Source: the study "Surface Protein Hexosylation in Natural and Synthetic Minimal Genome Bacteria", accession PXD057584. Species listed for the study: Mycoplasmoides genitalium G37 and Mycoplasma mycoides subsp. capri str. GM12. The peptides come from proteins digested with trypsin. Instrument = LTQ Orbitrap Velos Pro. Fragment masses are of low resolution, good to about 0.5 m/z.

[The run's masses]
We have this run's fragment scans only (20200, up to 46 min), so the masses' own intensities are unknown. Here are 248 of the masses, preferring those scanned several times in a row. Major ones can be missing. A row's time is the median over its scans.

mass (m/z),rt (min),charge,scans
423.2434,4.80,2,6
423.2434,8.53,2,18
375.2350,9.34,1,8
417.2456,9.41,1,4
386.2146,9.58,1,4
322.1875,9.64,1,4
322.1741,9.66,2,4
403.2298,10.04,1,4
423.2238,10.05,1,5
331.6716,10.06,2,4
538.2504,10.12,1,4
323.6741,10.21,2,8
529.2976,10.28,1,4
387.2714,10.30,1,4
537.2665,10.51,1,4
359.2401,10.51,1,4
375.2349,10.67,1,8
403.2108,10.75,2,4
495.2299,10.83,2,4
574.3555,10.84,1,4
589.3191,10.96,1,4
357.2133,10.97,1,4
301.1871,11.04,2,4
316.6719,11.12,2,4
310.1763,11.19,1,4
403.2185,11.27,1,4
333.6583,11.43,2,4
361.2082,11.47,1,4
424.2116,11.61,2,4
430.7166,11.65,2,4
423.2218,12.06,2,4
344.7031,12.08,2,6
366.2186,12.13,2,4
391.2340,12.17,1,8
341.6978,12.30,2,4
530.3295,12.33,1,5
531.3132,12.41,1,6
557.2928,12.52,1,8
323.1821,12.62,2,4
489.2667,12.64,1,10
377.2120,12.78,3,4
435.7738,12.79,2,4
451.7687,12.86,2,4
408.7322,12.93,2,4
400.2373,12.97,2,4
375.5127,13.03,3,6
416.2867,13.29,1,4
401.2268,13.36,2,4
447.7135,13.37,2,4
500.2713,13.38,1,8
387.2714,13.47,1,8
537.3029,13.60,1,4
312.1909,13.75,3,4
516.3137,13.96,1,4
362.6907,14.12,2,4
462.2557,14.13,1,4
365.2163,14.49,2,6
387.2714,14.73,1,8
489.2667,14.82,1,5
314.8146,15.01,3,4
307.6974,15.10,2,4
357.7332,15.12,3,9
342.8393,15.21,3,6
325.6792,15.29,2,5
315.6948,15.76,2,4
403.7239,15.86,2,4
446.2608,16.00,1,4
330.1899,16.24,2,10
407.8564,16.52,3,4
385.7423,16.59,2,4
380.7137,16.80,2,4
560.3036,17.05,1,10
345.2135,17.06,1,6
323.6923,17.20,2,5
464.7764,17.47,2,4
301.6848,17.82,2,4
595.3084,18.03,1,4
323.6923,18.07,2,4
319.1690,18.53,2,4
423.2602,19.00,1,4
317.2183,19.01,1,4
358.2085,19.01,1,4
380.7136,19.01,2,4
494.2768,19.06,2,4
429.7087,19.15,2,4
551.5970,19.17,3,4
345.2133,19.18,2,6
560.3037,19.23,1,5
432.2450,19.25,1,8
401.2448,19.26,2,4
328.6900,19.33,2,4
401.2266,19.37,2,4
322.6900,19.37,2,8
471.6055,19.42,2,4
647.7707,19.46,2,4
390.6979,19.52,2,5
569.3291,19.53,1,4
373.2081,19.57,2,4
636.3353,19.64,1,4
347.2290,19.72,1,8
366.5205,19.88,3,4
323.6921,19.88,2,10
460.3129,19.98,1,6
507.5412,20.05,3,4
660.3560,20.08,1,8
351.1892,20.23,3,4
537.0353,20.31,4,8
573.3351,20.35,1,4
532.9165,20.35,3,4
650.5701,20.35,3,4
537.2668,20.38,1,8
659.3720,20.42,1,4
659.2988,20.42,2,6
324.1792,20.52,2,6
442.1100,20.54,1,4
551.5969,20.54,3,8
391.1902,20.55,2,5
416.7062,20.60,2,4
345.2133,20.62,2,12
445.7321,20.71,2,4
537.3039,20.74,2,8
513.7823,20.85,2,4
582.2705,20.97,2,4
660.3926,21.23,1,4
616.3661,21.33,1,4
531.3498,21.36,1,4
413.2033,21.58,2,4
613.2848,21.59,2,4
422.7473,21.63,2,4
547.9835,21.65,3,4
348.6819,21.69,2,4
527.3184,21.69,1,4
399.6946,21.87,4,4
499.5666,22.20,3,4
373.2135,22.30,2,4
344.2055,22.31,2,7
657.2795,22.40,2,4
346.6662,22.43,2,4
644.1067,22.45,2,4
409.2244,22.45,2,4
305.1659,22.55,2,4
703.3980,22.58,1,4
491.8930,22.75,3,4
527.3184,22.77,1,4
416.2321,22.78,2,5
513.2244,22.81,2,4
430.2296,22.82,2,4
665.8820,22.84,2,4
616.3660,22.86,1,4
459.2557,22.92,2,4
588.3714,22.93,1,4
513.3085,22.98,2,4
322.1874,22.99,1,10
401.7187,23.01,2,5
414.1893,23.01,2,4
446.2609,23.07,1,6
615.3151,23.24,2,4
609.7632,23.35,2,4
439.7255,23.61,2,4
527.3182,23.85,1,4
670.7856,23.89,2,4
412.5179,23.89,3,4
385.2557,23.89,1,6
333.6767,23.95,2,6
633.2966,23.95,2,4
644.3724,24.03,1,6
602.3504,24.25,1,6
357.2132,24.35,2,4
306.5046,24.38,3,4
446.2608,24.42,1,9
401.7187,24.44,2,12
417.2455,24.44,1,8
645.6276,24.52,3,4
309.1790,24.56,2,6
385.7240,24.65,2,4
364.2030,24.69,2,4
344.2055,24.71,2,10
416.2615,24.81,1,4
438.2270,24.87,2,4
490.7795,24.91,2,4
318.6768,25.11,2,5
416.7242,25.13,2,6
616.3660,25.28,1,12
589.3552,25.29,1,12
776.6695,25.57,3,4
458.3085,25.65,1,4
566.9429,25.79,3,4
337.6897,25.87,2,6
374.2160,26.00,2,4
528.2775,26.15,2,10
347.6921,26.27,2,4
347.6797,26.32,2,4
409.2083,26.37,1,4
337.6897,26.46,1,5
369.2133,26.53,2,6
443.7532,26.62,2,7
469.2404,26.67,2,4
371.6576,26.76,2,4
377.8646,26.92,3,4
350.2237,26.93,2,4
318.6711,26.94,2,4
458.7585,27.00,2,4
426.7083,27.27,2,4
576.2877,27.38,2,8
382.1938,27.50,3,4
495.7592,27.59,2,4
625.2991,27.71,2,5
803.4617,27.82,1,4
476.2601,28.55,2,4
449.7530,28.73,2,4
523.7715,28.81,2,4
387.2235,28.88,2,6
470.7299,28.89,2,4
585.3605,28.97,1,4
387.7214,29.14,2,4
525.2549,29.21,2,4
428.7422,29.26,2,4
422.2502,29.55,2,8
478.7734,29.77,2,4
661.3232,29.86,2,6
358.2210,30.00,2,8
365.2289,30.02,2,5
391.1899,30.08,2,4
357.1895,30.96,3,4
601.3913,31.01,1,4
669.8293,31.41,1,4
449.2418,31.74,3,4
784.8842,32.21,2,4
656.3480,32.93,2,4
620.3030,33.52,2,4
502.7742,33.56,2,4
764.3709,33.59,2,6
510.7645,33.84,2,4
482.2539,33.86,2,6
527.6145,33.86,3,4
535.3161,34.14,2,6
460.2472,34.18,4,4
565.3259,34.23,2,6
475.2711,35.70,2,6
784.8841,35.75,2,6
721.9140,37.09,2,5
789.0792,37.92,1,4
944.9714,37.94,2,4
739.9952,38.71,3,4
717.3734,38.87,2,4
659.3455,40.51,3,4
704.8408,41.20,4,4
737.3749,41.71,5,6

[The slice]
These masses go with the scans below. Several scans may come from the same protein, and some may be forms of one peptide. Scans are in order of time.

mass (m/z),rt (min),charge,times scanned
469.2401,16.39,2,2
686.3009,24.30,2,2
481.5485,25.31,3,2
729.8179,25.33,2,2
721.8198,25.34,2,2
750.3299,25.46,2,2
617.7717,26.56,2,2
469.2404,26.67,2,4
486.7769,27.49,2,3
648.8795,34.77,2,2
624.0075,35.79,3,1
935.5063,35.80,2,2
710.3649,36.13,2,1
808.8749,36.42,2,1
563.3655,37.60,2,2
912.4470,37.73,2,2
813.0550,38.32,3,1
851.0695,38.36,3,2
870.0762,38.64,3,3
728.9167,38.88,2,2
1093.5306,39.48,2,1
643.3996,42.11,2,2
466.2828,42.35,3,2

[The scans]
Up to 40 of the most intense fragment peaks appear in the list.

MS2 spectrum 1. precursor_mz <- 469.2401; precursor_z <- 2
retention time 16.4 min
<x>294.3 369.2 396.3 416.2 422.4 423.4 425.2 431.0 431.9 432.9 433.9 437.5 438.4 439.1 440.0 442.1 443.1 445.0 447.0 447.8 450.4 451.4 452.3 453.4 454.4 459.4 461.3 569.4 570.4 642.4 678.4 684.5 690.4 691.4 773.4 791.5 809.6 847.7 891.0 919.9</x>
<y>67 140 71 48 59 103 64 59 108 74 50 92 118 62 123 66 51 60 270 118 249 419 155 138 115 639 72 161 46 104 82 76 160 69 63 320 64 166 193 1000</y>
Candidates:
1. RPDSSFTK (prob. 75%)
Protein: Magnesium-transporting ATPase, P-type 1 (mgtA, A0AAE2EIL2, Mycoplasma mycoides), if the peptide is right
Ion assignments: y5 (569.4) | y6 (684.5) | b3 (369.2) | b6 (690.4) | b7 (791.5) | b7-H2O (773.4) | y5 iso1 (570.4) | b6 iso1 (691.4)

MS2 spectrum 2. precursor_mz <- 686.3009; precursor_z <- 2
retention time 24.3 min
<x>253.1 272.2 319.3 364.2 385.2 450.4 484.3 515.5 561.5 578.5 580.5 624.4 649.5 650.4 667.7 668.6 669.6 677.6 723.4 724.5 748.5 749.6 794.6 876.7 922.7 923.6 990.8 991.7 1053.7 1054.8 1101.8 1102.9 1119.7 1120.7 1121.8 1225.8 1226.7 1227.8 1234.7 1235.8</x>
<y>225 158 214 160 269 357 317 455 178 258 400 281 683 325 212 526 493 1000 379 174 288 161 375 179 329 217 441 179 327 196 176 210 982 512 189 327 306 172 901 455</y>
Candidates:
1. HDENQVAQMGDK (prob. 99%)
Protein: Small ribosomal subunit protein uS17 (rpsQ, Q6MSN4, Mycoplasma mycoides)
Ion assignments: y3 (319.3) | y4 (450.4) | y5 (578.5) | y6 (649.5) | y7 (748.5) | y8 (876.7) | y9 (990.8) | y10 (1119.7) | y11 (1234.7) | b2 (253.1) | b5 (624.4) | b6 (723.4) | b7 (794.6) | b8 (922.7) | b9 (1053.7) | b11 (1225.8) | y5-NH3 (561.5) | y10-H2O (1101.8) | b3-H2O (364.2) | prec-H2O²⁺ (677.6) | y6 iso1 (650.4) | b6 iso1 (724.5) | y7 iso1 (749.6) | b8 iso1 (923.6) | y9 iso1 (991.7) | b9 iso1 (1054.8) | y10 iso1 (1120.7) | b11 iso1 (1226.7) | y11 iso1 (1235.8)

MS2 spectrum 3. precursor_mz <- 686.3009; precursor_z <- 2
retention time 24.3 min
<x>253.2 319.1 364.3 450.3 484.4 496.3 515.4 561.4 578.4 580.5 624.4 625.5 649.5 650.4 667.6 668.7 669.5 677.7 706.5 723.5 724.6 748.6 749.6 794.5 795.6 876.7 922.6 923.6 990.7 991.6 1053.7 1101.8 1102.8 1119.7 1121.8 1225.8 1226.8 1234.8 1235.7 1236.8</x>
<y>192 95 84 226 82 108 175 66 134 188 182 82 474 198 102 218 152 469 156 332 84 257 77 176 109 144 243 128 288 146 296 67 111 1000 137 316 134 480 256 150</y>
The same precursor as scan 2 and at about the same time. Shared peaks include scan 2's y4, y5, y6, y7, y8, y9, y10 and y11.
Candidates:
1. HDENQVAQMGDK (prob. 99%)
Protein: Small ribosomal subunit protein uS17 (rpsQ, Q6MSN4, Mycoplasma mycoides)
Ion assignments: y4 (450.3) | y5 (578.4) | y6 (649.5) | y7 (748.6) | y8 (876.7) | y9 (990.7) | y10 (1119.7) | y11 (1234.8) | b2 (253.2) | b4 (496.3) | b5 (624.4) | b6 (723.5) | b7 (794.5) | b8 (922.6) | b9 (1053.7) | b11 (1225.8) | y5-NH3 (561.4) | y10-H2O (1101.8) | b3-H2O (364.3) | b6-NH3 (706.5) | prec-H2O²⁺ (677.7) | b5 iso1 (625.5) | y6 iso1 (650.4) | b6 iso1 (724.6) | y7 iso1 (749.6) | b7 iso1 (795.6) | b8 iso1 (923.6) | y9 iso1 (991.6) | b11 iso1 (1226.8) | y11 iso1 (1235.7)

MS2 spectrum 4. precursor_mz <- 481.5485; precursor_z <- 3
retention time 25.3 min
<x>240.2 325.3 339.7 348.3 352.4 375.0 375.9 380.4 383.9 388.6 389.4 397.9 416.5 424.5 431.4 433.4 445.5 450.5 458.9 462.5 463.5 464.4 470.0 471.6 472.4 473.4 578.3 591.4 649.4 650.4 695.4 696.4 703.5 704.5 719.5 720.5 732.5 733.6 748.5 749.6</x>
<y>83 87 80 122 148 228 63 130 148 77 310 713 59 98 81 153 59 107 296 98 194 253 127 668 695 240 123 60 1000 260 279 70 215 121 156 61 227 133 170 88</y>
Against scan 2, the neutral mass is about 71.04 Da heavier. The peaks in common include that scan's y4, y5, y6 and y7. Moved by the same mass: that scan's b5 to 695.4 (b6 here).
Candidates:
1. AHDENQVAQMGDK (prob. 90%)
Protein: Small ribosomal subunit protein uS17 (rpsQ, Q6MSN4, Mycoplasma mycoides)
Ion assignments: y4 (450.5) | y5 (578.3) | y6 (649.4) | y6²⁺ (325.3) | y7 (748.5) | y7²⁺ (375.0) | b6 (695.4) | b6²⁺ (348.3) | b7²⁺ (397.9) | b8²⁺ (433.4) | b11²⁺ (591.4) | b7-H2O²⁺ (388.6) | y6 iso1 (650.4) | b6 iso1 (696.4) | y7 iso1 (749.6)

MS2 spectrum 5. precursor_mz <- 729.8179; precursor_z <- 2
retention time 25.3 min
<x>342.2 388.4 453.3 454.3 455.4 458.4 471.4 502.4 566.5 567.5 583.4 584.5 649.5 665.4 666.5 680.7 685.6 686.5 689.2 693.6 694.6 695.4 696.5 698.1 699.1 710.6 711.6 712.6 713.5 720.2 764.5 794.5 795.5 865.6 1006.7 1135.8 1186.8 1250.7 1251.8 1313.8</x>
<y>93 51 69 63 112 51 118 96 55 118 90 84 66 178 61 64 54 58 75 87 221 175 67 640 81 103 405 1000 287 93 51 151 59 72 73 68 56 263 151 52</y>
Candidates:
1. AHDENQVAQM[+15.9949]GDK (prob. 99%)
Protein: Small ribosomal subunit protein uS17 (rpsQ, Q6MSN4, Mycoplasma mycoides)
Ion assignments: y6 (665.4) | y7 (764.5) | y9 (1006.7) | y10 (1135.8) | y11 (1250.7) | y12²⁺ (694.6) | b4 (453.3) | b5 (567.5) | b7 (794.5) | b8 (865.6) | y12-H2O²⁺ (685.6) | y6 iso1 (666.5) | b7 iso1 (795.5) | y11 iso1 (1251.8)

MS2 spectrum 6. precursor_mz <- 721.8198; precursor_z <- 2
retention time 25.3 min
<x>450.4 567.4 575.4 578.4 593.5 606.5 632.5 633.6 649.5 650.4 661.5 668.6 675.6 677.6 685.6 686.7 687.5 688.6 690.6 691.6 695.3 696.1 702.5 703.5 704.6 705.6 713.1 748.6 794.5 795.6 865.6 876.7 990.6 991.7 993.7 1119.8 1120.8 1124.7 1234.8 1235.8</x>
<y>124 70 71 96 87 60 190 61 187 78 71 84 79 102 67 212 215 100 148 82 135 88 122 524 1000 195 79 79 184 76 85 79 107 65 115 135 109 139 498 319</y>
Same neutral mass as scan 4, in a different charge state and at about the same time. Recurring here: that scan's y4, y5, y6 and y7.
Candidates:
1. AHDENQVAQMGDK (prob. 99%)
Protein: Small ribosomal subunit protein uS17 (rpsQ, Q6MSN4, Mycoplasma mycoides)
Ion assignments: y4 (450.4) | y5 (578.4) | y6 (649.5) | y7 (748.6) | y8 (876.7) | y9 (990.6) | y10 (1119.8) | y11 (1234.8) | y12²⁺ (686.7) | b5 (567.4) | b7 (794.5) | b8 (865.6) | b9 (993.7) | b10 (1124.7) | y6-NH3 (632.5) | y12-H2O²⁺ or b6-H2O (677.6) | prec-H2O²⁺ (713.1) | y6-NH3 iso1 (633.6) | y6 iso1 (650.4) | b7 iso1 (795.6) | y9 iso1 (991.7) | y10 iso1 (1120.8) | y11 iso1 (1235.8)

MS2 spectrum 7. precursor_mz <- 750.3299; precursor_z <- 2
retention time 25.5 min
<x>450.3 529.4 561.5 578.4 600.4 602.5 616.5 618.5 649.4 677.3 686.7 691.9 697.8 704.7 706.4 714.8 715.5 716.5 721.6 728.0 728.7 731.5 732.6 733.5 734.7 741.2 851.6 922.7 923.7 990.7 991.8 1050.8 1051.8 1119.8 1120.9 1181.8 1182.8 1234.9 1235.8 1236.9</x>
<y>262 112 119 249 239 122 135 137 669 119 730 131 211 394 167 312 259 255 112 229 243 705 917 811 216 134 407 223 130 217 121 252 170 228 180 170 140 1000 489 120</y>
Candidates:
1. AH[+57.0215]DENQVAQMGDK (prob. 40%)
2. [+57.0215]-AHDENQVAQMGDK (prob. 35%)
Protein: Small ribosomal subunit protein uS17 (rpsQ, Q6MSN4, Mycoplasma mycoides), if the peptide is right
Ion assignments for the leading candidate: y4 (450.3) | y5 (578.4) | y6 (649.4) | y9 (990.7) | y10 (1119.8) | y11 (1234.9) | b7 (851.6) | b8 (922.7) | b9 (1050.8) | b10 (1181.8) | y5-NH3 (561.5) | b8 iso1 (923.7) | y9 iso1 (991.8) | b9 iso1 (1051.8) | y10 iso1 (1120.9) | b10 iso1 (1182.8) | y11 iso1 (1235.8)

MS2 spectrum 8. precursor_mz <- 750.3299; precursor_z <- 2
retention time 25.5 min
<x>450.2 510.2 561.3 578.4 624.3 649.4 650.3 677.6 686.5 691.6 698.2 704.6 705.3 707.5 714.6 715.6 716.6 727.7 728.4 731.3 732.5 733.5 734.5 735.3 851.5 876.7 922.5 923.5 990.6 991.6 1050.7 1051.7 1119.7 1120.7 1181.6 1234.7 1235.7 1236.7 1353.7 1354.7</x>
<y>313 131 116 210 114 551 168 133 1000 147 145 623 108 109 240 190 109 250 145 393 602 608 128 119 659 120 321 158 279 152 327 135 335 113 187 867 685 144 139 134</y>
Compared with scan 6, the neutral mass is about 57.02 Da heavier. The peaks in common include that scan's y4, y5, y6, y8, y9, y10, y11 and y12²⁺. Shifted by that mass: that scan's b5 to 624.3, b7 to 851.5, b8 to 922.5, b9 to 1050.7, b10 to 1181.6.
Candidates:
1. [+57.0215]-AHDENQVAQMGDK (prob. 55%)
2. AH[+57.0215]DENQVAQMGDK (prob. 20%)
Protein: Small ribosomal subunit protein uS17 (rpsQ, Q6MSN4, Mycoplasma mycoides), if the peptide is right
Ion assignments for the leading candidate: y4 (450.2) | y5 (578.4) | y6 (649.4) | y8 (876.7) | y9 (990.6) | y10 (1119.7) | y11 (1234.7) | y12²⁺ (686.5) | b4 (510.2) | b5 (624.3) | b7 (851.5) | b8 (922.5) | b9 (1050.7) | b10 (1181.6) | b12 (1353.7) | y5-NH3 (561.3) | b12²⁺ or y12-H2O²⁺ (677.6) | y6 iso1 (650.3) | b8 iso1 (923.5) | y9 iso1 (991.6) | b9 iso1 (1051.7) | y10 iso1 (1120.7) | y11 iso1 (1235.7)

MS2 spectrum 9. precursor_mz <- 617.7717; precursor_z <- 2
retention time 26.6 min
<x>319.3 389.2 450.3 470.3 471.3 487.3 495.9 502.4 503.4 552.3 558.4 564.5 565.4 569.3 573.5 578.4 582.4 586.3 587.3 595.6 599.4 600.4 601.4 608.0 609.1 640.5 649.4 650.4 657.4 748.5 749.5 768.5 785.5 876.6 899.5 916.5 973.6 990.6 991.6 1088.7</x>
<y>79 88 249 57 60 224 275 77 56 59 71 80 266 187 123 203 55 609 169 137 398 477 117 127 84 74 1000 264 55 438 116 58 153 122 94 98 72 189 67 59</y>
Relative to scan 2, this peptide measures about 137.06 Da lighter. Recurring here: scan 2's y3, y4, y5, y6, y7, y8 and y9. Moved by the same mass: scan 2's b5 to 487.3 (b4 here), b6 to 586.3 (b5 here), b7 to 657.4 (b6 here), b8 to 785.5 (b7 here), b9 to 916.5 (b8 here).
Candidates:
1. DENQVAQMGDK (prob. 99%)
Protein: Small ribosomal subunit protein uS17 (rpsQ, Q6MSN4, Mycoplasma mycoides)
Ion assignments: y3 (319.3) | y4 (450.3) | y5 (578.4) | y6 (649.4) | y7 (748.5) | y8 (876.6) | y9 (990.6) | y9²⁺ (495.9) | b4 (487.3) | b5 (586.3) | b6 (657.4) | b7 (785.5) | b8 (916.5) | b4-NH3 (470.3) | b5-NH3 (569.3) | b6-NH3 (640.5) | b7-NH3 (768.5) | b8-NH3 (899.5) | a5 (558.4) | b5 iso1 (587.3) | y6 iso1 (650.4) | y7 iso1 (749.5) | y9 iso1 (991.6)

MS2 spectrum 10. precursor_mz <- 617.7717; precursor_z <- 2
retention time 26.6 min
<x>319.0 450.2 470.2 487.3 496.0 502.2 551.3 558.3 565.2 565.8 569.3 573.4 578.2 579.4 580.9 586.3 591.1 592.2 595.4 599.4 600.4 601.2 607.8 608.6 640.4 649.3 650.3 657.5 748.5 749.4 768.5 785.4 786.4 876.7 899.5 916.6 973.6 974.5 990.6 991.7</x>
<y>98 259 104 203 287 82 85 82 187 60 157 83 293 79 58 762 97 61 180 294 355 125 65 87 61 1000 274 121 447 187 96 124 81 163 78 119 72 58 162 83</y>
Same precursor as scan 9 and at about the same time. Shared peaks include scan 9's y3, y4, y5, y6, y7, y8, y9 and y9²⁺.
Candidates:
1. DENQVAQMGDK (prob. 99%)
Protein: Small ribosomal subunit protein uS17 (rpsQ, Q6MSN4, Mycoplasma mycoides)
Ion assignments: y3 (319.0) | y4 (450.2) | y5 (578.2) | y6 (649.3) | y7 (748.5) | y8 (876.7) | y9 (990.6) | y9²⁺ (496.0) | b4 (487.3) | b5 (586.3) | b6 (657.5) | b7 (785.4) | b8 (916.6) | b4-NH3 (470.2) | b5-NH3 (569.3) | b6-NH3 (640.4) | b7-NH3 (768.5) | b8-NH3 (899.5) | y5 iso1 (579.4) | y6 iso1 (650.3) | y7 iso1 (749.4) | b7 iso1 (786.4) | y9 iso1 (991.7)

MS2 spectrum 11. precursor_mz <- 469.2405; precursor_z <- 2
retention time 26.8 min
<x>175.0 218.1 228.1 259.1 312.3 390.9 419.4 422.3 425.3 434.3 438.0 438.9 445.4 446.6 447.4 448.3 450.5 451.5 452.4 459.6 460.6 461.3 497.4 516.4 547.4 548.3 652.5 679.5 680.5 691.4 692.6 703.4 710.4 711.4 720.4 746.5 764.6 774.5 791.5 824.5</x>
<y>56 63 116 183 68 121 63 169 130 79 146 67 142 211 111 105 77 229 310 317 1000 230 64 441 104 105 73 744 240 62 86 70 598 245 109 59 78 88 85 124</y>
Candidates:
1. [+57.0215]-SNYANIAK (prob. 60%)
Protein: Alanine dehydrogenase (ald, A0AAE2JTL9, Mycoplasma mycoides), if the peptide is right
Ion assignments: y2 (218.1) | y4 (445.4) | y5 (516.4) | y6 (679.5) | b2 (259.1) | b3 (422.3) | b6 (720.4) | b7 (791.5) | b6-NH3 (703.4) | b7-NH3 (774.5) | prec-H2O²⁺ (460.6) | y6 iso1 (680.5)

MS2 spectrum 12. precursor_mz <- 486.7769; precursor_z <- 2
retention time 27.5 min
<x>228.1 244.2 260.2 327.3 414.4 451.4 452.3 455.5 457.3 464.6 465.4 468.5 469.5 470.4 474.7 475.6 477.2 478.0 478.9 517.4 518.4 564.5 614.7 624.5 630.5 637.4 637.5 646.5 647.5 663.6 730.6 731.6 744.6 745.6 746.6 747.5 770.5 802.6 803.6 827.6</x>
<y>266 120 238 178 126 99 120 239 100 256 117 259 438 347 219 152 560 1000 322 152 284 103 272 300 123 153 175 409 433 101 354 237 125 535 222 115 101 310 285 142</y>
Candidates:
1. [+57.0215]-LGVQTVNGK (prob. 75%)
Protein: Alanine dehydrogenase (ald, A0AAE2JTL9, Mycoplasma mycoides), if the peptide is right
Ion assignments: y5 (518.4) | y6 (646.5) | y7 (745.6) | y8 (802.6) | b2 (228.1) | b3 (327.3) | b4 (455.5) | b6-H2O (637.5) | prec-H2O²⁺ (478.0) | y7 iso1 (746.6)

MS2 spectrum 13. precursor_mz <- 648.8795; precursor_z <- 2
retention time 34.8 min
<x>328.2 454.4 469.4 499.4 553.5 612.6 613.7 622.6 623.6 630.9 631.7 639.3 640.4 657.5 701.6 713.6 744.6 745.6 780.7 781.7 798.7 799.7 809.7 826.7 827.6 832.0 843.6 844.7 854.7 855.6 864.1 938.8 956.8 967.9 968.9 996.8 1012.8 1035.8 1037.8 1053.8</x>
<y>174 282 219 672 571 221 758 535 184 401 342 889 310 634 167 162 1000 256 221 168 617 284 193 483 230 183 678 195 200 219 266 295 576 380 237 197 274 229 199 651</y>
Candidates:
1. ALGVLVSGTPGTPK (prob. 99%)
Protein: Alanine dehydrogenase (ald, A0AAE2JTL9, Mycoplasma mycoides)
Ion assignments: y5 (499.4) | y7 (657.5) | y8 (744.6) | y9 (843.6) | y10 (956.8) | y13²⁺ (613.7) | b5 (454.4) | b6 (553.5) | b9 (798.7) | b12 (1053.8) | y10-H2O (938.8) | y11-H2O (1037.8) | b7-H2O (622.6) | b9-H2O (780.7) | b12-H2O (1035.8) | a7 (612.6) | b7-H2O iso1 (623.6) | y8 iso1 (745.6) | b9 iso1 (799.7) | y9 iso1 (844.7)

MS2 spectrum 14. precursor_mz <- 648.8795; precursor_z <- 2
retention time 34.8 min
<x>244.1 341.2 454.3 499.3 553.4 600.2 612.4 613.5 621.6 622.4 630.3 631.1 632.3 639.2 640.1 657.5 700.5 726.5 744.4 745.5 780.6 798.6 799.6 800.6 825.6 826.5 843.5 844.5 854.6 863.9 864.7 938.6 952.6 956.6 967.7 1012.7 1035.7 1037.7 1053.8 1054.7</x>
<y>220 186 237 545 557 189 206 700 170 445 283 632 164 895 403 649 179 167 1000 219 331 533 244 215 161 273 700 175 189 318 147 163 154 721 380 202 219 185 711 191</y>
Same precursor as scan 13 and at about the same time. The peaks in common include that scan's b9, b12, y5, y7, y8, y9, y10 and y13²⁺.
Candidates:
1. ALGVLVSGTPGTPK (prob. 99%)
Protein: Alanine dehydrogenase (ald, A0AAE2JTL9, Mycoplasma mycoides)
Ion assignments: y2 (244.1) | y5 (499.3) | y6 (600.2) | y7 (657.5) | y8 (744.4) | y9 (843.5) | y10 (956.6) | y13²⁺ (613.5) | b4 (341.2) | b5 (454.3) | b6 (553.4) | b9 (798.6) | b11 (952.6) | b12 (1053.8) | y8-H2O (726.5) | y9-H2O (825.6) | y9-NH3 (826.5) | y10-H2O (938.6) | y11-H2O (1037.7) | b7-H2O (622.4) | b9-H2O (780.6) | b12-H2O (1035.7) | a7 (612.4) | y8 iso1 (745.5) | b9 iso1 (799.6) | y9 iso1 (844.5) | b12 iso1 (1054.7)

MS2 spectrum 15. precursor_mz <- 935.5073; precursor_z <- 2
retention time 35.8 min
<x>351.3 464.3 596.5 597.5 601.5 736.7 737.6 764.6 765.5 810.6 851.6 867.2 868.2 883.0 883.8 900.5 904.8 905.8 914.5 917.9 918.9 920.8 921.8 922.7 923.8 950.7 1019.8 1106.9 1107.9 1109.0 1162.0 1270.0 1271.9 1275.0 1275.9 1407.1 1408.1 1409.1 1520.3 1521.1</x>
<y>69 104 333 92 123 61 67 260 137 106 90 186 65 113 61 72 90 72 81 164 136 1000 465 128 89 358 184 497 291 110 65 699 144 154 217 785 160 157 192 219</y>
Candidates:
1. HNVIHYSVPNIPGAVPR (prob. 99%)
Protein: Alanine dehydrogenase (ald, A0AAE2JTL9, Mycoplasma mycoides)
Ion assignments: y6 (596.5) | y9 (920.8) | y10 (1019.8) | y11 (1106.9) | y12 (1270.0) | y13 (1407.1) | y16²⁺ (867.2) | b3 (351.3) | b4 (464.3) | b5 (601.5) | b6 (764.6) | b7 (851.6) | b8 (950.7) | b10 (1162.0) | b11 (1275.0) | a6 (736.7) | y6 iso1 (597.5) | b6 iso1 (765.5) | y9 iso1 (921.8) | y11 iso1 (1107.9) | y13 iso1 (1408.1)

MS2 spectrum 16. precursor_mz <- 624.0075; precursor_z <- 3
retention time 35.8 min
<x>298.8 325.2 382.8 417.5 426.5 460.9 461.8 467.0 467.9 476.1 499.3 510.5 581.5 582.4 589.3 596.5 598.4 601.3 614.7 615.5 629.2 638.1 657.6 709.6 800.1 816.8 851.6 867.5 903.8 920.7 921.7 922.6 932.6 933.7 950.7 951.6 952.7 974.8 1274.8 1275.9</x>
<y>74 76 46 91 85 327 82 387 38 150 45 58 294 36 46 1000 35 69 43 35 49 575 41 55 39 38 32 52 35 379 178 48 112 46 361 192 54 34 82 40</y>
The same neutral mass as scan 15, at another charge and at about the same time. The peaks in common include that scan's b5, b7, b8, b11, y6 and y9.
Candidates:
1. HNVIHYSVPNIPGAVPR (prob. 99%)
Protein: Alanine dehydrogenase (ald, A0AAE2JTL9, Mycoplasma mycoides)
Ion assignments: y5 (499.3) | y6 (596.5) | y6²⁺ (298.8) | y7 (709.6) | y9 (920.7) | y9²⁺ (460.9) | y10²⁺ (510.5) | b5 (601.3) | b6²⁺ (382.8) | b7 (851.6) | b7²⁺ (426.5) | b8 (950.7) | b8²⁺ (476.1) | b10²⁺ (581.5) | b11 (1274.8) | b11²⁺ (638.1) | b15²⁺ (800.1) | b7-H2O²⁺ (417.5) | b8-H2O (932.6) | b8-H2O²⁺ (467.0) | y9 iso1 (921.7) | b8-H2O iso1 (933.7) | b8 iso1 (951.6) | b11 iso1 (1275.9)

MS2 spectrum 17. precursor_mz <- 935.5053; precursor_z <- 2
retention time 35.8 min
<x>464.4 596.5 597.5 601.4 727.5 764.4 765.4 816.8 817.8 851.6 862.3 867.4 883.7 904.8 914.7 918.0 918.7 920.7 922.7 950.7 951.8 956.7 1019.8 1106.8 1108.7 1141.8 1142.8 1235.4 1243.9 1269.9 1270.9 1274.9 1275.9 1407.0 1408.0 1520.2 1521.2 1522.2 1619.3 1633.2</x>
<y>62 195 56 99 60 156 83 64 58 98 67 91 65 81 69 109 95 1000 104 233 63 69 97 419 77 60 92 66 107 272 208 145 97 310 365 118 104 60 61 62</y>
Same precursor as scan 15 and at about the same time. Recurring here: scan 15's b11, y6, y9, y10, y11, y12, y13 and y16²⁺.
Candidates:
1. HNVIHYSVPNIPGAVPR (prob. 99%)
Protein: Alanine dehydrogenase (ald, A0AAE2JTL9, Mycoplasma mycoides)
Ion assignments: y6 (596.5) | y9 (920.7) | y10 (1019.8) | y11 (1106.8) | y12 (1269.9) | y13 (1407.0) | y14 (1520.2) | y15 (1619.3) | y16²⁺ (867.4) | b4 (464.4) | b5 (601.4) | b6 (764.4) | b7 (851.6) | b8 (950.7) | b11 (1274.9) | a8 (922.7) | y6 iso1 (597.5) | b6 iso1 (765.4) | b8 iso1 (951.8) | y12 iso1 (1270.9) | b11 iso1 (1275.9) | y14 iso1 (1521.2)

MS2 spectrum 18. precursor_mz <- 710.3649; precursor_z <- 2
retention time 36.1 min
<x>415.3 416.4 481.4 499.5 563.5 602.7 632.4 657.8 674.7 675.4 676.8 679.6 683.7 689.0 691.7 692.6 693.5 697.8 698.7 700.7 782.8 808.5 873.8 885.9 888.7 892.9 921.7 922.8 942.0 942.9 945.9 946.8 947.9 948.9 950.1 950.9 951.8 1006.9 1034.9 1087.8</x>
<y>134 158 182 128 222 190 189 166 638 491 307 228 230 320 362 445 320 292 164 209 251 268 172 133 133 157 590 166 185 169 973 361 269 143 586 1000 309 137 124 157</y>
Candidates:
1. ANVTIIEFNENR (prob. 75%)
Protein: Alanine dehydrogenase (ald, A0AAE2JTL9, Mycoplasma mycoides), if the peptide is right
Ion assignments: y5 (679.6) | y6 (808.5) | y7 (921.7) | y8 (1034.9) | b5 (499.5) | b8 (888.7) | b5-H2O (481.4) | y7 iso1 (922.8)

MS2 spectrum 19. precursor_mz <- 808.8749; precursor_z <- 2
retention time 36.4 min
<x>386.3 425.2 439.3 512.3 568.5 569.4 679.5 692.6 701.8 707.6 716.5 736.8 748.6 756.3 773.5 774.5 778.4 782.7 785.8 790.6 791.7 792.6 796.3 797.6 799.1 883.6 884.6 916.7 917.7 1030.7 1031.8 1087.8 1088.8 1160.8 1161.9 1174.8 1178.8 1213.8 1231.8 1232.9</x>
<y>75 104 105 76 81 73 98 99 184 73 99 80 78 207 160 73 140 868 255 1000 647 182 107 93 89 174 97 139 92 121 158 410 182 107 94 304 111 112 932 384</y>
Candidates:
1. SGAGLGSGFSDLEYEK (prob. 99%)
Protein: Alanine dehydrogenase (ald, A0AAE2JTL9, Mycoplasma mycoides)
Ion assignments: y3 (439.3) | y4 (568.5) | y6 (796.3) | y7 (883.6) | y8 (1030.7) | y9 (1087.8) | y10 (1174.8) | y11 (1231.8) | y13²⁺ (701.8) | b5 (386.3) | b13 (1178.8) | y11-H2O (1213.8) | b7-H2O (512.3) | b9-H2O (716.5) | b12-H2O (1031.8) | b13-H2O (1160.8) | y7 iso1 (884.6) | y9 iso1 (1088.8) | b13-H2O iso1 (1161.9) | y11 iso1 (1232.9)

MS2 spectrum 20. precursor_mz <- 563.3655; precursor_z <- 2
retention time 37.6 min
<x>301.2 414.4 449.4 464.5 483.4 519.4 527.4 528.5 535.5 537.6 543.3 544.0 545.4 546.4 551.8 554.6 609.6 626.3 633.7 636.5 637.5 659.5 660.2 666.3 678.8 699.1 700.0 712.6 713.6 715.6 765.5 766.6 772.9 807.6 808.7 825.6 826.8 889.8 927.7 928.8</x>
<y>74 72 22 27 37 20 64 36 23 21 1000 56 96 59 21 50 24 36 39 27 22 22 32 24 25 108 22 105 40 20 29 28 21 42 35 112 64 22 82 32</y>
Candidates:
1. VVISTVLIPGK (prob. 99%)
Protein: Alanine dehydrogenase (ald, A0AAE2JTL9, Mycoplasma mycoides)
Ion assignments: y3 (301.2) | y4 (414.4) | y5 (527.4) | y9 (927.7) | y9²⁺ (464.5) | b7 (712.6) | b8 (825.6) | b8-H2O (807.6) | b7 iso1 (713.6) | b8 iso1 (826.8) | y9 iso1 (928.8)

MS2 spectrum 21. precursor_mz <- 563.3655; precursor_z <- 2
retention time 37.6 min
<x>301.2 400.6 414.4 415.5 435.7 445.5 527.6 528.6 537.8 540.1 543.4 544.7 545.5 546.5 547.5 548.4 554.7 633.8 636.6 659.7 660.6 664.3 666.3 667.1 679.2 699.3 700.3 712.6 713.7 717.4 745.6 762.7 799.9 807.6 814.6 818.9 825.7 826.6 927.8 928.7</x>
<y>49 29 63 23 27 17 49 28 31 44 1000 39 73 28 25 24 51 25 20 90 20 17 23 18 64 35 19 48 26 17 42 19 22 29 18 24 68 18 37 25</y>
Same precursor as scan 20 and at about the same time. The peaks in common include that scan's b7, b8, y3, y4, y5 and y9.
Candidates:
1. VVISTVLIPGK (prob. 70%)
Protein: Alanine dehydrogenase (ald, A0AAE2JTL9, Mycoplasma mycoides), if the peptide is right
Ion assignments: y3 (301.2) | y4 (414.4) | y5 (527.6) | y9 (927.8) | b7 (712.6) | b8 (825.7) | b8-H2O (807.6) | y4 iso1 (415.5) | b7 iso1 (713.7) | b8 iso1 (826.6) | y9 iso1 (928.7)

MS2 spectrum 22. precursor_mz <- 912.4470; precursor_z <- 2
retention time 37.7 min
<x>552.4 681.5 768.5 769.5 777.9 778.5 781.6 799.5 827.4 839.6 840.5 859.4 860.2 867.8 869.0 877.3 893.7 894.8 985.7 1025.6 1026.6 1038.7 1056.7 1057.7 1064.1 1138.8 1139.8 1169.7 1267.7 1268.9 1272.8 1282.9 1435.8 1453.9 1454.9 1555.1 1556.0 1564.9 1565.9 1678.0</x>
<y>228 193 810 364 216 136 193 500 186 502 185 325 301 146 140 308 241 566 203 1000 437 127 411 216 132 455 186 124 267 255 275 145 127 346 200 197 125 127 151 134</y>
Candidates:
1. GLVTGEEIDAASEYELK (prob. 99%)
Protein: Magnesium-transporting ATPase, P-type 1 (mgtA, A0AAE2EIL2, Mycoplasma mycoides)
Ion assignments: y4 (552.4) | y5 (681.5) | y6 (768.5) | y7 (839.6) | y9 (1025.6) | y10 (1138.8) | y11 (1267.7) | y13 (1453.9) | y14 (1555.1) | y14²⁺ (777.9) | y15²⁺ (827.4) | b8 (799.5) | b10 (985.7) | b11 (1056.7) | b13 (1272.8) | b14 (1435.8) | b15 (1564.9) | b16 (1678.0) | b8-H2O (781.6) | b11-H2O (1038.7) | y6 iso1 (769.5) | y7 iso1 (840.5) | y9 iso1 (1026.6) | b11 iso1 (1057.7) | y10 iso1 (1139.8) | y11 iso1 (1268.9) | y13 iso1 (1454.9) | y14 iso1 (1556.0) | b15 iso1 (1565.9)

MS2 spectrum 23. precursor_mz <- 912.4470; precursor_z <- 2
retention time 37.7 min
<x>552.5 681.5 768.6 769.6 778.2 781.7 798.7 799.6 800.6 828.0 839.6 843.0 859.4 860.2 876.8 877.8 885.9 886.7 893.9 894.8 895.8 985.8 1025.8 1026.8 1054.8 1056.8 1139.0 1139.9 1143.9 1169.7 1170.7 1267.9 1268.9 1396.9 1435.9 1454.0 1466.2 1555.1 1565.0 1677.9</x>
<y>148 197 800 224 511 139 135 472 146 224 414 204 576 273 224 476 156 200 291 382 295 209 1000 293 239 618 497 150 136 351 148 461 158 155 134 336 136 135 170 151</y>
Same precursor as scan 22 and at about the same time. Recurring here: scan 22's y6, y7, y9, y10, y11, y13, y14 and y14²⁺.
Candidates:
1. GLVTGEEIDAASEYELK (prob. 99%)
Protein: Magnesium-transporting ATPase, P-type 1 (mgtA, A0AAE2EIL2, Mycoplasma mycoides)
Ion assignments: y4 (552.5) | y5 (681.5) | y6 (768.6) | y7 (839.6) | y9 (1025.8) | y10 (1139.0) | y11 (1267.9) | y12 (1396.9) | y13 (1454.0) | y14 (1555.1) | y14²⁺ (778.2) | b8 (799.6) | b10 (985.8) | b11 (1056.8) | b12 (1143.9) | b14 (1435.9) | b15 (1565.0) | b16 (1677.9) | b8-H2O (781.7) | a9 (886.7) | y6 iso1 (769.6) | b8 iso1 (800.6) | y9 iso1 (1026.8) | y10 iso1 (1139.9) | y11 iso1 (1268.9)

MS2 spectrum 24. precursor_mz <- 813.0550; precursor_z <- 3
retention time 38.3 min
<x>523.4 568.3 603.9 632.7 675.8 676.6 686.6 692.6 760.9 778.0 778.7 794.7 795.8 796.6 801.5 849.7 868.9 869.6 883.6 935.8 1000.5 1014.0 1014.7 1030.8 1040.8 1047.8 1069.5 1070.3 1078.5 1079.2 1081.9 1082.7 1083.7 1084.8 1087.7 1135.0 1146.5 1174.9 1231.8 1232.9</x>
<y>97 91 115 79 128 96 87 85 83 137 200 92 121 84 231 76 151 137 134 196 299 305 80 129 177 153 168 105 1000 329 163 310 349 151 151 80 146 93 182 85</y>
Compared with scan 19, the neutral mass is about 820.41 Da heavier. The peaks in common include scan 19's y4, y7, y8, y9, y10 and y11.
Candidates:
1. NHEVLVESGAGLGSGFSDLEYEK (prob. 99%)
Protein: Alanine dehydrogenase (ald, A0AAE2JTL9, Mycoplasma mycoides)
Ion assignments: y4 (568.3) | y7 (883.6) | y8 (1030.8) | y9 (1087.7) | y10 (1174.9) | y11 (1231.8) | b6 (692.6) | b12²⁺ (603.9) | b13²⁺ (632.7) | b16²⁺ (778.0) | b19²⁺ (935.8) | b20²⁺ (1000.5) | b21²⁺ (1081.9) | b22²⁺ (1146.5) | y11 iso1 (1232.9)

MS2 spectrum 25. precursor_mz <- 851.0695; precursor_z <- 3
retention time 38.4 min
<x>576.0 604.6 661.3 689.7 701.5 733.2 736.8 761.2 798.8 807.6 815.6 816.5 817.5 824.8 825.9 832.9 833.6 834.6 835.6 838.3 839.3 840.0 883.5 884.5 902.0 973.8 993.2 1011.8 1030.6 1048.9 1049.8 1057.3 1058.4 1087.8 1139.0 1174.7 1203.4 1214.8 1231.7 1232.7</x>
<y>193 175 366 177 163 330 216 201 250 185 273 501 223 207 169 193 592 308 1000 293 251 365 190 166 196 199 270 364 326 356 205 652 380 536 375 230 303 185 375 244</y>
Relative to scan 24, this peptide measures about 114.04 Da heavier. Recurring here: that scan's y7, y8, y9, y10 and y11. Shifted by that mass, divided by the ion's charge: that scan's b12²⁺ to 661.3 (b13²⁺ here), b13²⁺ to 689.7 (b14²⁺ here), b20²⁺ to 1057.3 (b21²⁺ here), b22²⁺ to 1203.4 (b23²⁺ here).
Candidates:
1. NNHEVLVESGAGLGSGFSDLEYEK (prob. 90%)
Protein: Alanine dehydrogenase (ald, A0AAE2JTL9, Mycoplasma mycoides)
Ion assignments: y7 (883.5) | y8 (1030.6) | y9 (1087.8) | y10 (1174.7) | y11 (1231.7) | y13²⁺ (701.5) | y14²⁺ (736.8) | b11²⁺ (576.0) | b12²⁺ (604.6) | b13²⁺ (661.3) | b14²⁺ (689.7) | b15²⁺ (733.2) | b21²⁺ (1057.3) | b23²⁺ (1203.4) | y11 iso1 (1232.7)

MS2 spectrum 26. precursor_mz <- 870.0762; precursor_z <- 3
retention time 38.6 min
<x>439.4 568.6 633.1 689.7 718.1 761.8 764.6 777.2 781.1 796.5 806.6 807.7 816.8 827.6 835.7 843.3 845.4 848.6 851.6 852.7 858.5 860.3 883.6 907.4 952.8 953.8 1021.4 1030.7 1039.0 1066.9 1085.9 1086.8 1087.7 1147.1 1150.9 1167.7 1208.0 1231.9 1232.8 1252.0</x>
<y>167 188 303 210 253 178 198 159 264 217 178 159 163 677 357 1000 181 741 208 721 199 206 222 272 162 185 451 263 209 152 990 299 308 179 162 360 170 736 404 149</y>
Candidates: not identified

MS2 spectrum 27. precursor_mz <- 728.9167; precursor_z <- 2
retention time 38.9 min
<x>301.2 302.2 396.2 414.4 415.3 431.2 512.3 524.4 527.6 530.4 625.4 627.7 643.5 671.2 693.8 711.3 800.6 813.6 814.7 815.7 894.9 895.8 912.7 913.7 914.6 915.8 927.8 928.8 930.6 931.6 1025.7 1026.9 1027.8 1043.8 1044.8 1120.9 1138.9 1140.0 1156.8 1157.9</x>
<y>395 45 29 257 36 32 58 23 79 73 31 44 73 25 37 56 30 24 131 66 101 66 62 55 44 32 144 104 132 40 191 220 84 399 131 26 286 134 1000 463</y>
Compared with scan 20, the neutral mass is about 331.10 Da heavier. The peaks in common include scan 20's y3, y4, y5 and y9. Moved by the same mass: scan 20's b7 to 1043.8 (b10 here), b8 to 1156.8 (b11 here).
Candidates:
1. ESDVVISTVLIPGK (prob. 90%)
Protein: Alanine dehydrogenase (ald, A0AAE2JTL9, Mycoplasma mycoides)
Ion assignments: y3 (301.2) | y4 (414.4) | y5 (527.6) | y8 (814.7) | y9 (927.8) | y10 (1026.9) | b4 (431.2) | b5 (530.4) | b6 (643.5) | b9 (930.6) | b10 (1043.8) | b11 (1156.8) | b5-H2O (512.3) | b6-H2O (625.4) | b8-H2O (813.6) | b9-H2O (912.7) | b10-H2O (1025.7) | b11-H2O (1138.9) | y4 iso1 (415.3) | y8 iso1 (815.7) | y9 iso1 (928.8) | b9 iso1 (931.6) | y10 iso1 (1027.8) | b10 iso1 (1044.8) | b11-H2O iso1 (1140.0) | b11 iso1 (1157.9)

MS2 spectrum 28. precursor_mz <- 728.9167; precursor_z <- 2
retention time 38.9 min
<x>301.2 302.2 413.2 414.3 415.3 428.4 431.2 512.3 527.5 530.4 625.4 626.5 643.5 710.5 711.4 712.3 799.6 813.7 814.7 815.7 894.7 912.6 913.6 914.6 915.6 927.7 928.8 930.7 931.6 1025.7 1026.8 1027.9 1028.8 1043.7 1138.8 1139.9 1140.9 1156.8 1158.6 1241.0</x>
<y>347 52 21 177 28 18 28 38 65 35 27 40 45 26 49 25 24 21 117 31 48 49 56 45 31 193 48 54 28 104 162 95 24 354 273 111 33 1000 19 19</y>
The same precursor as scan 27 and at about the same time. Recurring here: that scan's b10, b11, y3, y4, y5, y8, y9 and y10.
Candidates:
1. ESDVVISTVLIPGK (prob. 99%)
Protein: Alanine dehydrogenase (ald, A0AAE2JTL9, Mycoplasma mycoides)
Ion assignments: y3 (301.2) | y4 (414.3) | y5 (527.5) | y6 (626.5) | y8 (814.7) | y9 (927.7) | y10 (1026.8) | b4 (431.2) | b5 (530.4) | b6 (643.5) | b9 (930.7) | b10 (1043.7) | b11 (1156.8) | b4-H2O (413.2) | b5-H2O (512.3) | b6-H2O (625.4) | b9-H2O (912.6) | b10-H2O (1025.7) | b11-H2O (1138.8) | y4 iso1 (415.3) | y8 iso1 (815.7) | y9 iso1 (928.8) | b9 iso1 (931.6) | y10 iso1 (1027.9) | b11-H2O iso1 (1139.9)

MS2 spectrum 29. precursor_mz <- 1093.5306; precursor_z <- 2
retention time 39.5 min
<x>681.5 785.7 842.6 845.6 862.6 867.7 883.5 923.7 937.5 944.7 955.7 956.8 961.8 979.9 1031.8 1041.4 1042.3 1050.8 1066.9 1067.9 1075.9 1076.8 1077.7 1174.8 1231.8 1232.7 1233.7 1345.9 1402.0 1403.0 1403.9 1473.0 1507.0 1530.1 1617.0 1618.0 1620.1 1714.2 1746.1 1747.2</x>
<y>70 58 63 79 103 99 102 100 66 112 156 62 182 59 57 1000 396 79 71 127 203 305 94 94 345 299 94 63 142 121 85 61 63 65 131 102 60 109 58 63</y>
Compared with scan 24, the neutral mass is about 251.10 Da lighter. Shared peaks include scan 24's y7, y10 and y11.
Candidates:
1. EVLVESGAGLGSGFSDLEYEK (prob. 99%)
Protein: Alanine dehydrogenase (ald, A0AAE2JTL9, Mycoplasma mycoides)
Ion assignments: y5 (681.5) | y7 (883.5) | y10 (1174.8) | y11 (1231.8) | y13 (1402.0) | y14 (1473.0) | y15 (1530.1) | y16 (1617.0) | y17 (1746.1) | y19²⁺ (979.9) | b8 (785.7) | b9 (842.6) | b10 (955.7) | b10 iso1 (956.8) | y11 iso1 (1232.7) | y13 iso1 (1403.0) | y16 iso1 (1618.0) | y17 iso1 (1747.2)

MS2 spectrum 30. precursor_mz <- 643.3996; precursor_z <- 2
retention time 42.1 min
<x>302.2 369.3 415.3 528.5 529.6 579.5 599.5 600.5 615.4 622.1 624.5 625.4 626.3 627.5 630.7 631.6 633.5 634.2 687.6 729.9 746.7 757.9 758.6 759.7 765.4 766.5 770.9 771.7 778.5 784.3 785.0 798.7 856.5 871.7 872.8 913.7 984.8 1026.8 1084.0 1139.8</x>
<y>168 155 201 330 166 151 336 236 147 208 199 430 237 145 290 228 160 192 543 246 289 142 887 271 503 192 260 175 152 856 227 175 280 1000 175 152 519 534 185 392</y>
Candidates:
1. MAVIIASNLLLK (prob. 99%)
Protein: Alanine dehydrogenase (ald, A0AAE2JTL9, Mycoplasma mycoides)
Ion assignments: y5 (600.5) | y6 (687.6) | y7 (758.6) | y8 (871.7) | y9 (984.8) | y10 (1084.0) | b3 (302.2) | b4 (415.3) | b5 (528.5) | b6 (599.5) | b9 (913.7) | b10 (1026.8) | b11 (1139.8) | y7 iso1 (759.7) | y8 iso1 (872.8)

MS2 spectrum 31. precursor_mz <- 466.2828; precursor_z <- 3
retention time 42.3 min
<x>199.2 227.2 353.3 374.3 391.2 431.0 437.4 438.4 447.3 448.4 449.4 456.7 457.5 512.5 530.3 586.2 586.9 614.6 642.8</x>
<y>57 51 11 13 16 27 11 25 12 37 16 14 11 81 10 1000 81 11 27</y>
Candidates:
1. LIFYSLPFIKR (prob. 90%)
Protein: Membrane protein (TS59_0840, A0AAE2JT69, Mycoplasma mycoides)
Ion assignments: y7²⁺ (431.0) | y8²⁺ (512.5) | y9²⁺ (586.2) | y10²⁺ (642.8) | b2 (227.2) | a2 (199.2)

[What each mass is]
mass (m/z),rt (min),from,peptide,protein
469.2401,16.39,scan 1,RPDSSFTK (uncertain),"mgtA, if the peptide is right"
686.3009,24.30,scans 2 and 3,HDENQVAQMGDK,rpsQ
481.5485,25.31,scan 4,AHDENQVAQMGDK,rpsQ
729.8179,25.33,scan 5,AHDENQVAQM[+15.9949]GDK,rpsQ
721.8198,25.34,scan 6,AHDENQVAQMGDK,rpsQ
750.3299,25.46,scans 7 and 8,[+57.0215]-AHDENQVAQMGDK (uncertain),"rpsQ, if the peptide is right"
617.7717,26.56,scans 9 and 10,DENQVAQMGDK,rpsQ
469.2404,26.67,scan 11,[+57.0215]-SNYANIAK (uncertain),"ald, if the peptide is right"
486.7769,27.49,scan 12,[+57.0215]-LGVQTVNGK (uncertain),"ald, if the peptide is right"
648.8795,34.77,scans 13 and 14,ALGVLVSGTPGTPK,ald
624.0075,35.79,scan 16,HNVIHYSVPNIPGAVPR,ald
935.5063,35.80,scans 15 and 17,HNVIHYSVPNIPGAVPR,ald
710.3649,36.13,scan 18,ANVTIIEFNENR (uncertain),"ald, if the peptide is right"
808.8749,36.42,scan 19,SGAGLGSGFSDLEYEK,ald
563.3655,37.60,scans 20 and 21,VVISTVLIPGK,ald
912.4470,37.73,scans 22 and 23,GLVTGEEIDAASEYELK,mgtA
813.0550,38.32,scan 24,NHEVLVESGAGLGSGFSDLEYEK,ald
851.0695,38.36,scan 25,NNHEVLVESGAGLGSGFSDLEYEK,ald
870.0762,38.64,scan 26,unknown,-
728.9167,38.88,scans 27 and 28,ESDVVISTVLIPGK,ald
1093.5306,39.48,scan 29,EVLVESGAGLGSGFSDLEYEK,ald
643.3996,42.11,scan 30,MAVIIASNLLLK,ald
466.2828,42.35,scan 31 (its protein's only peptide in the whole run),LIFYSLPFIKR,Membrane protein (A0AAE2JT69) (rests on one peptide)

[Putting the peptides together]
- Scans 2, 3, 4, 5, 6, 9 and 10: 3 peptides of Small ribosomal subunit protein uS17 (rpsQ, Q6MSN4, Mycoplasma mycoides). These scans cover residues 47-59 of its 85 residues. Scans 7 and 8 may belong here too.
- Scans 13, 14, 15, 16, 17, 19, 20, 24, 25, 27, 28, 29 and 30: 9 peptides of Alanine dehydrogenase (ald, A0AAE2JTL9, Mycoplasma mycoides). These scans cover residues 29-52, 137-148, 154-167, 230-243 and 291-307 of its 370 residues. Scans 11, 12, 18 and 21 may belong here too.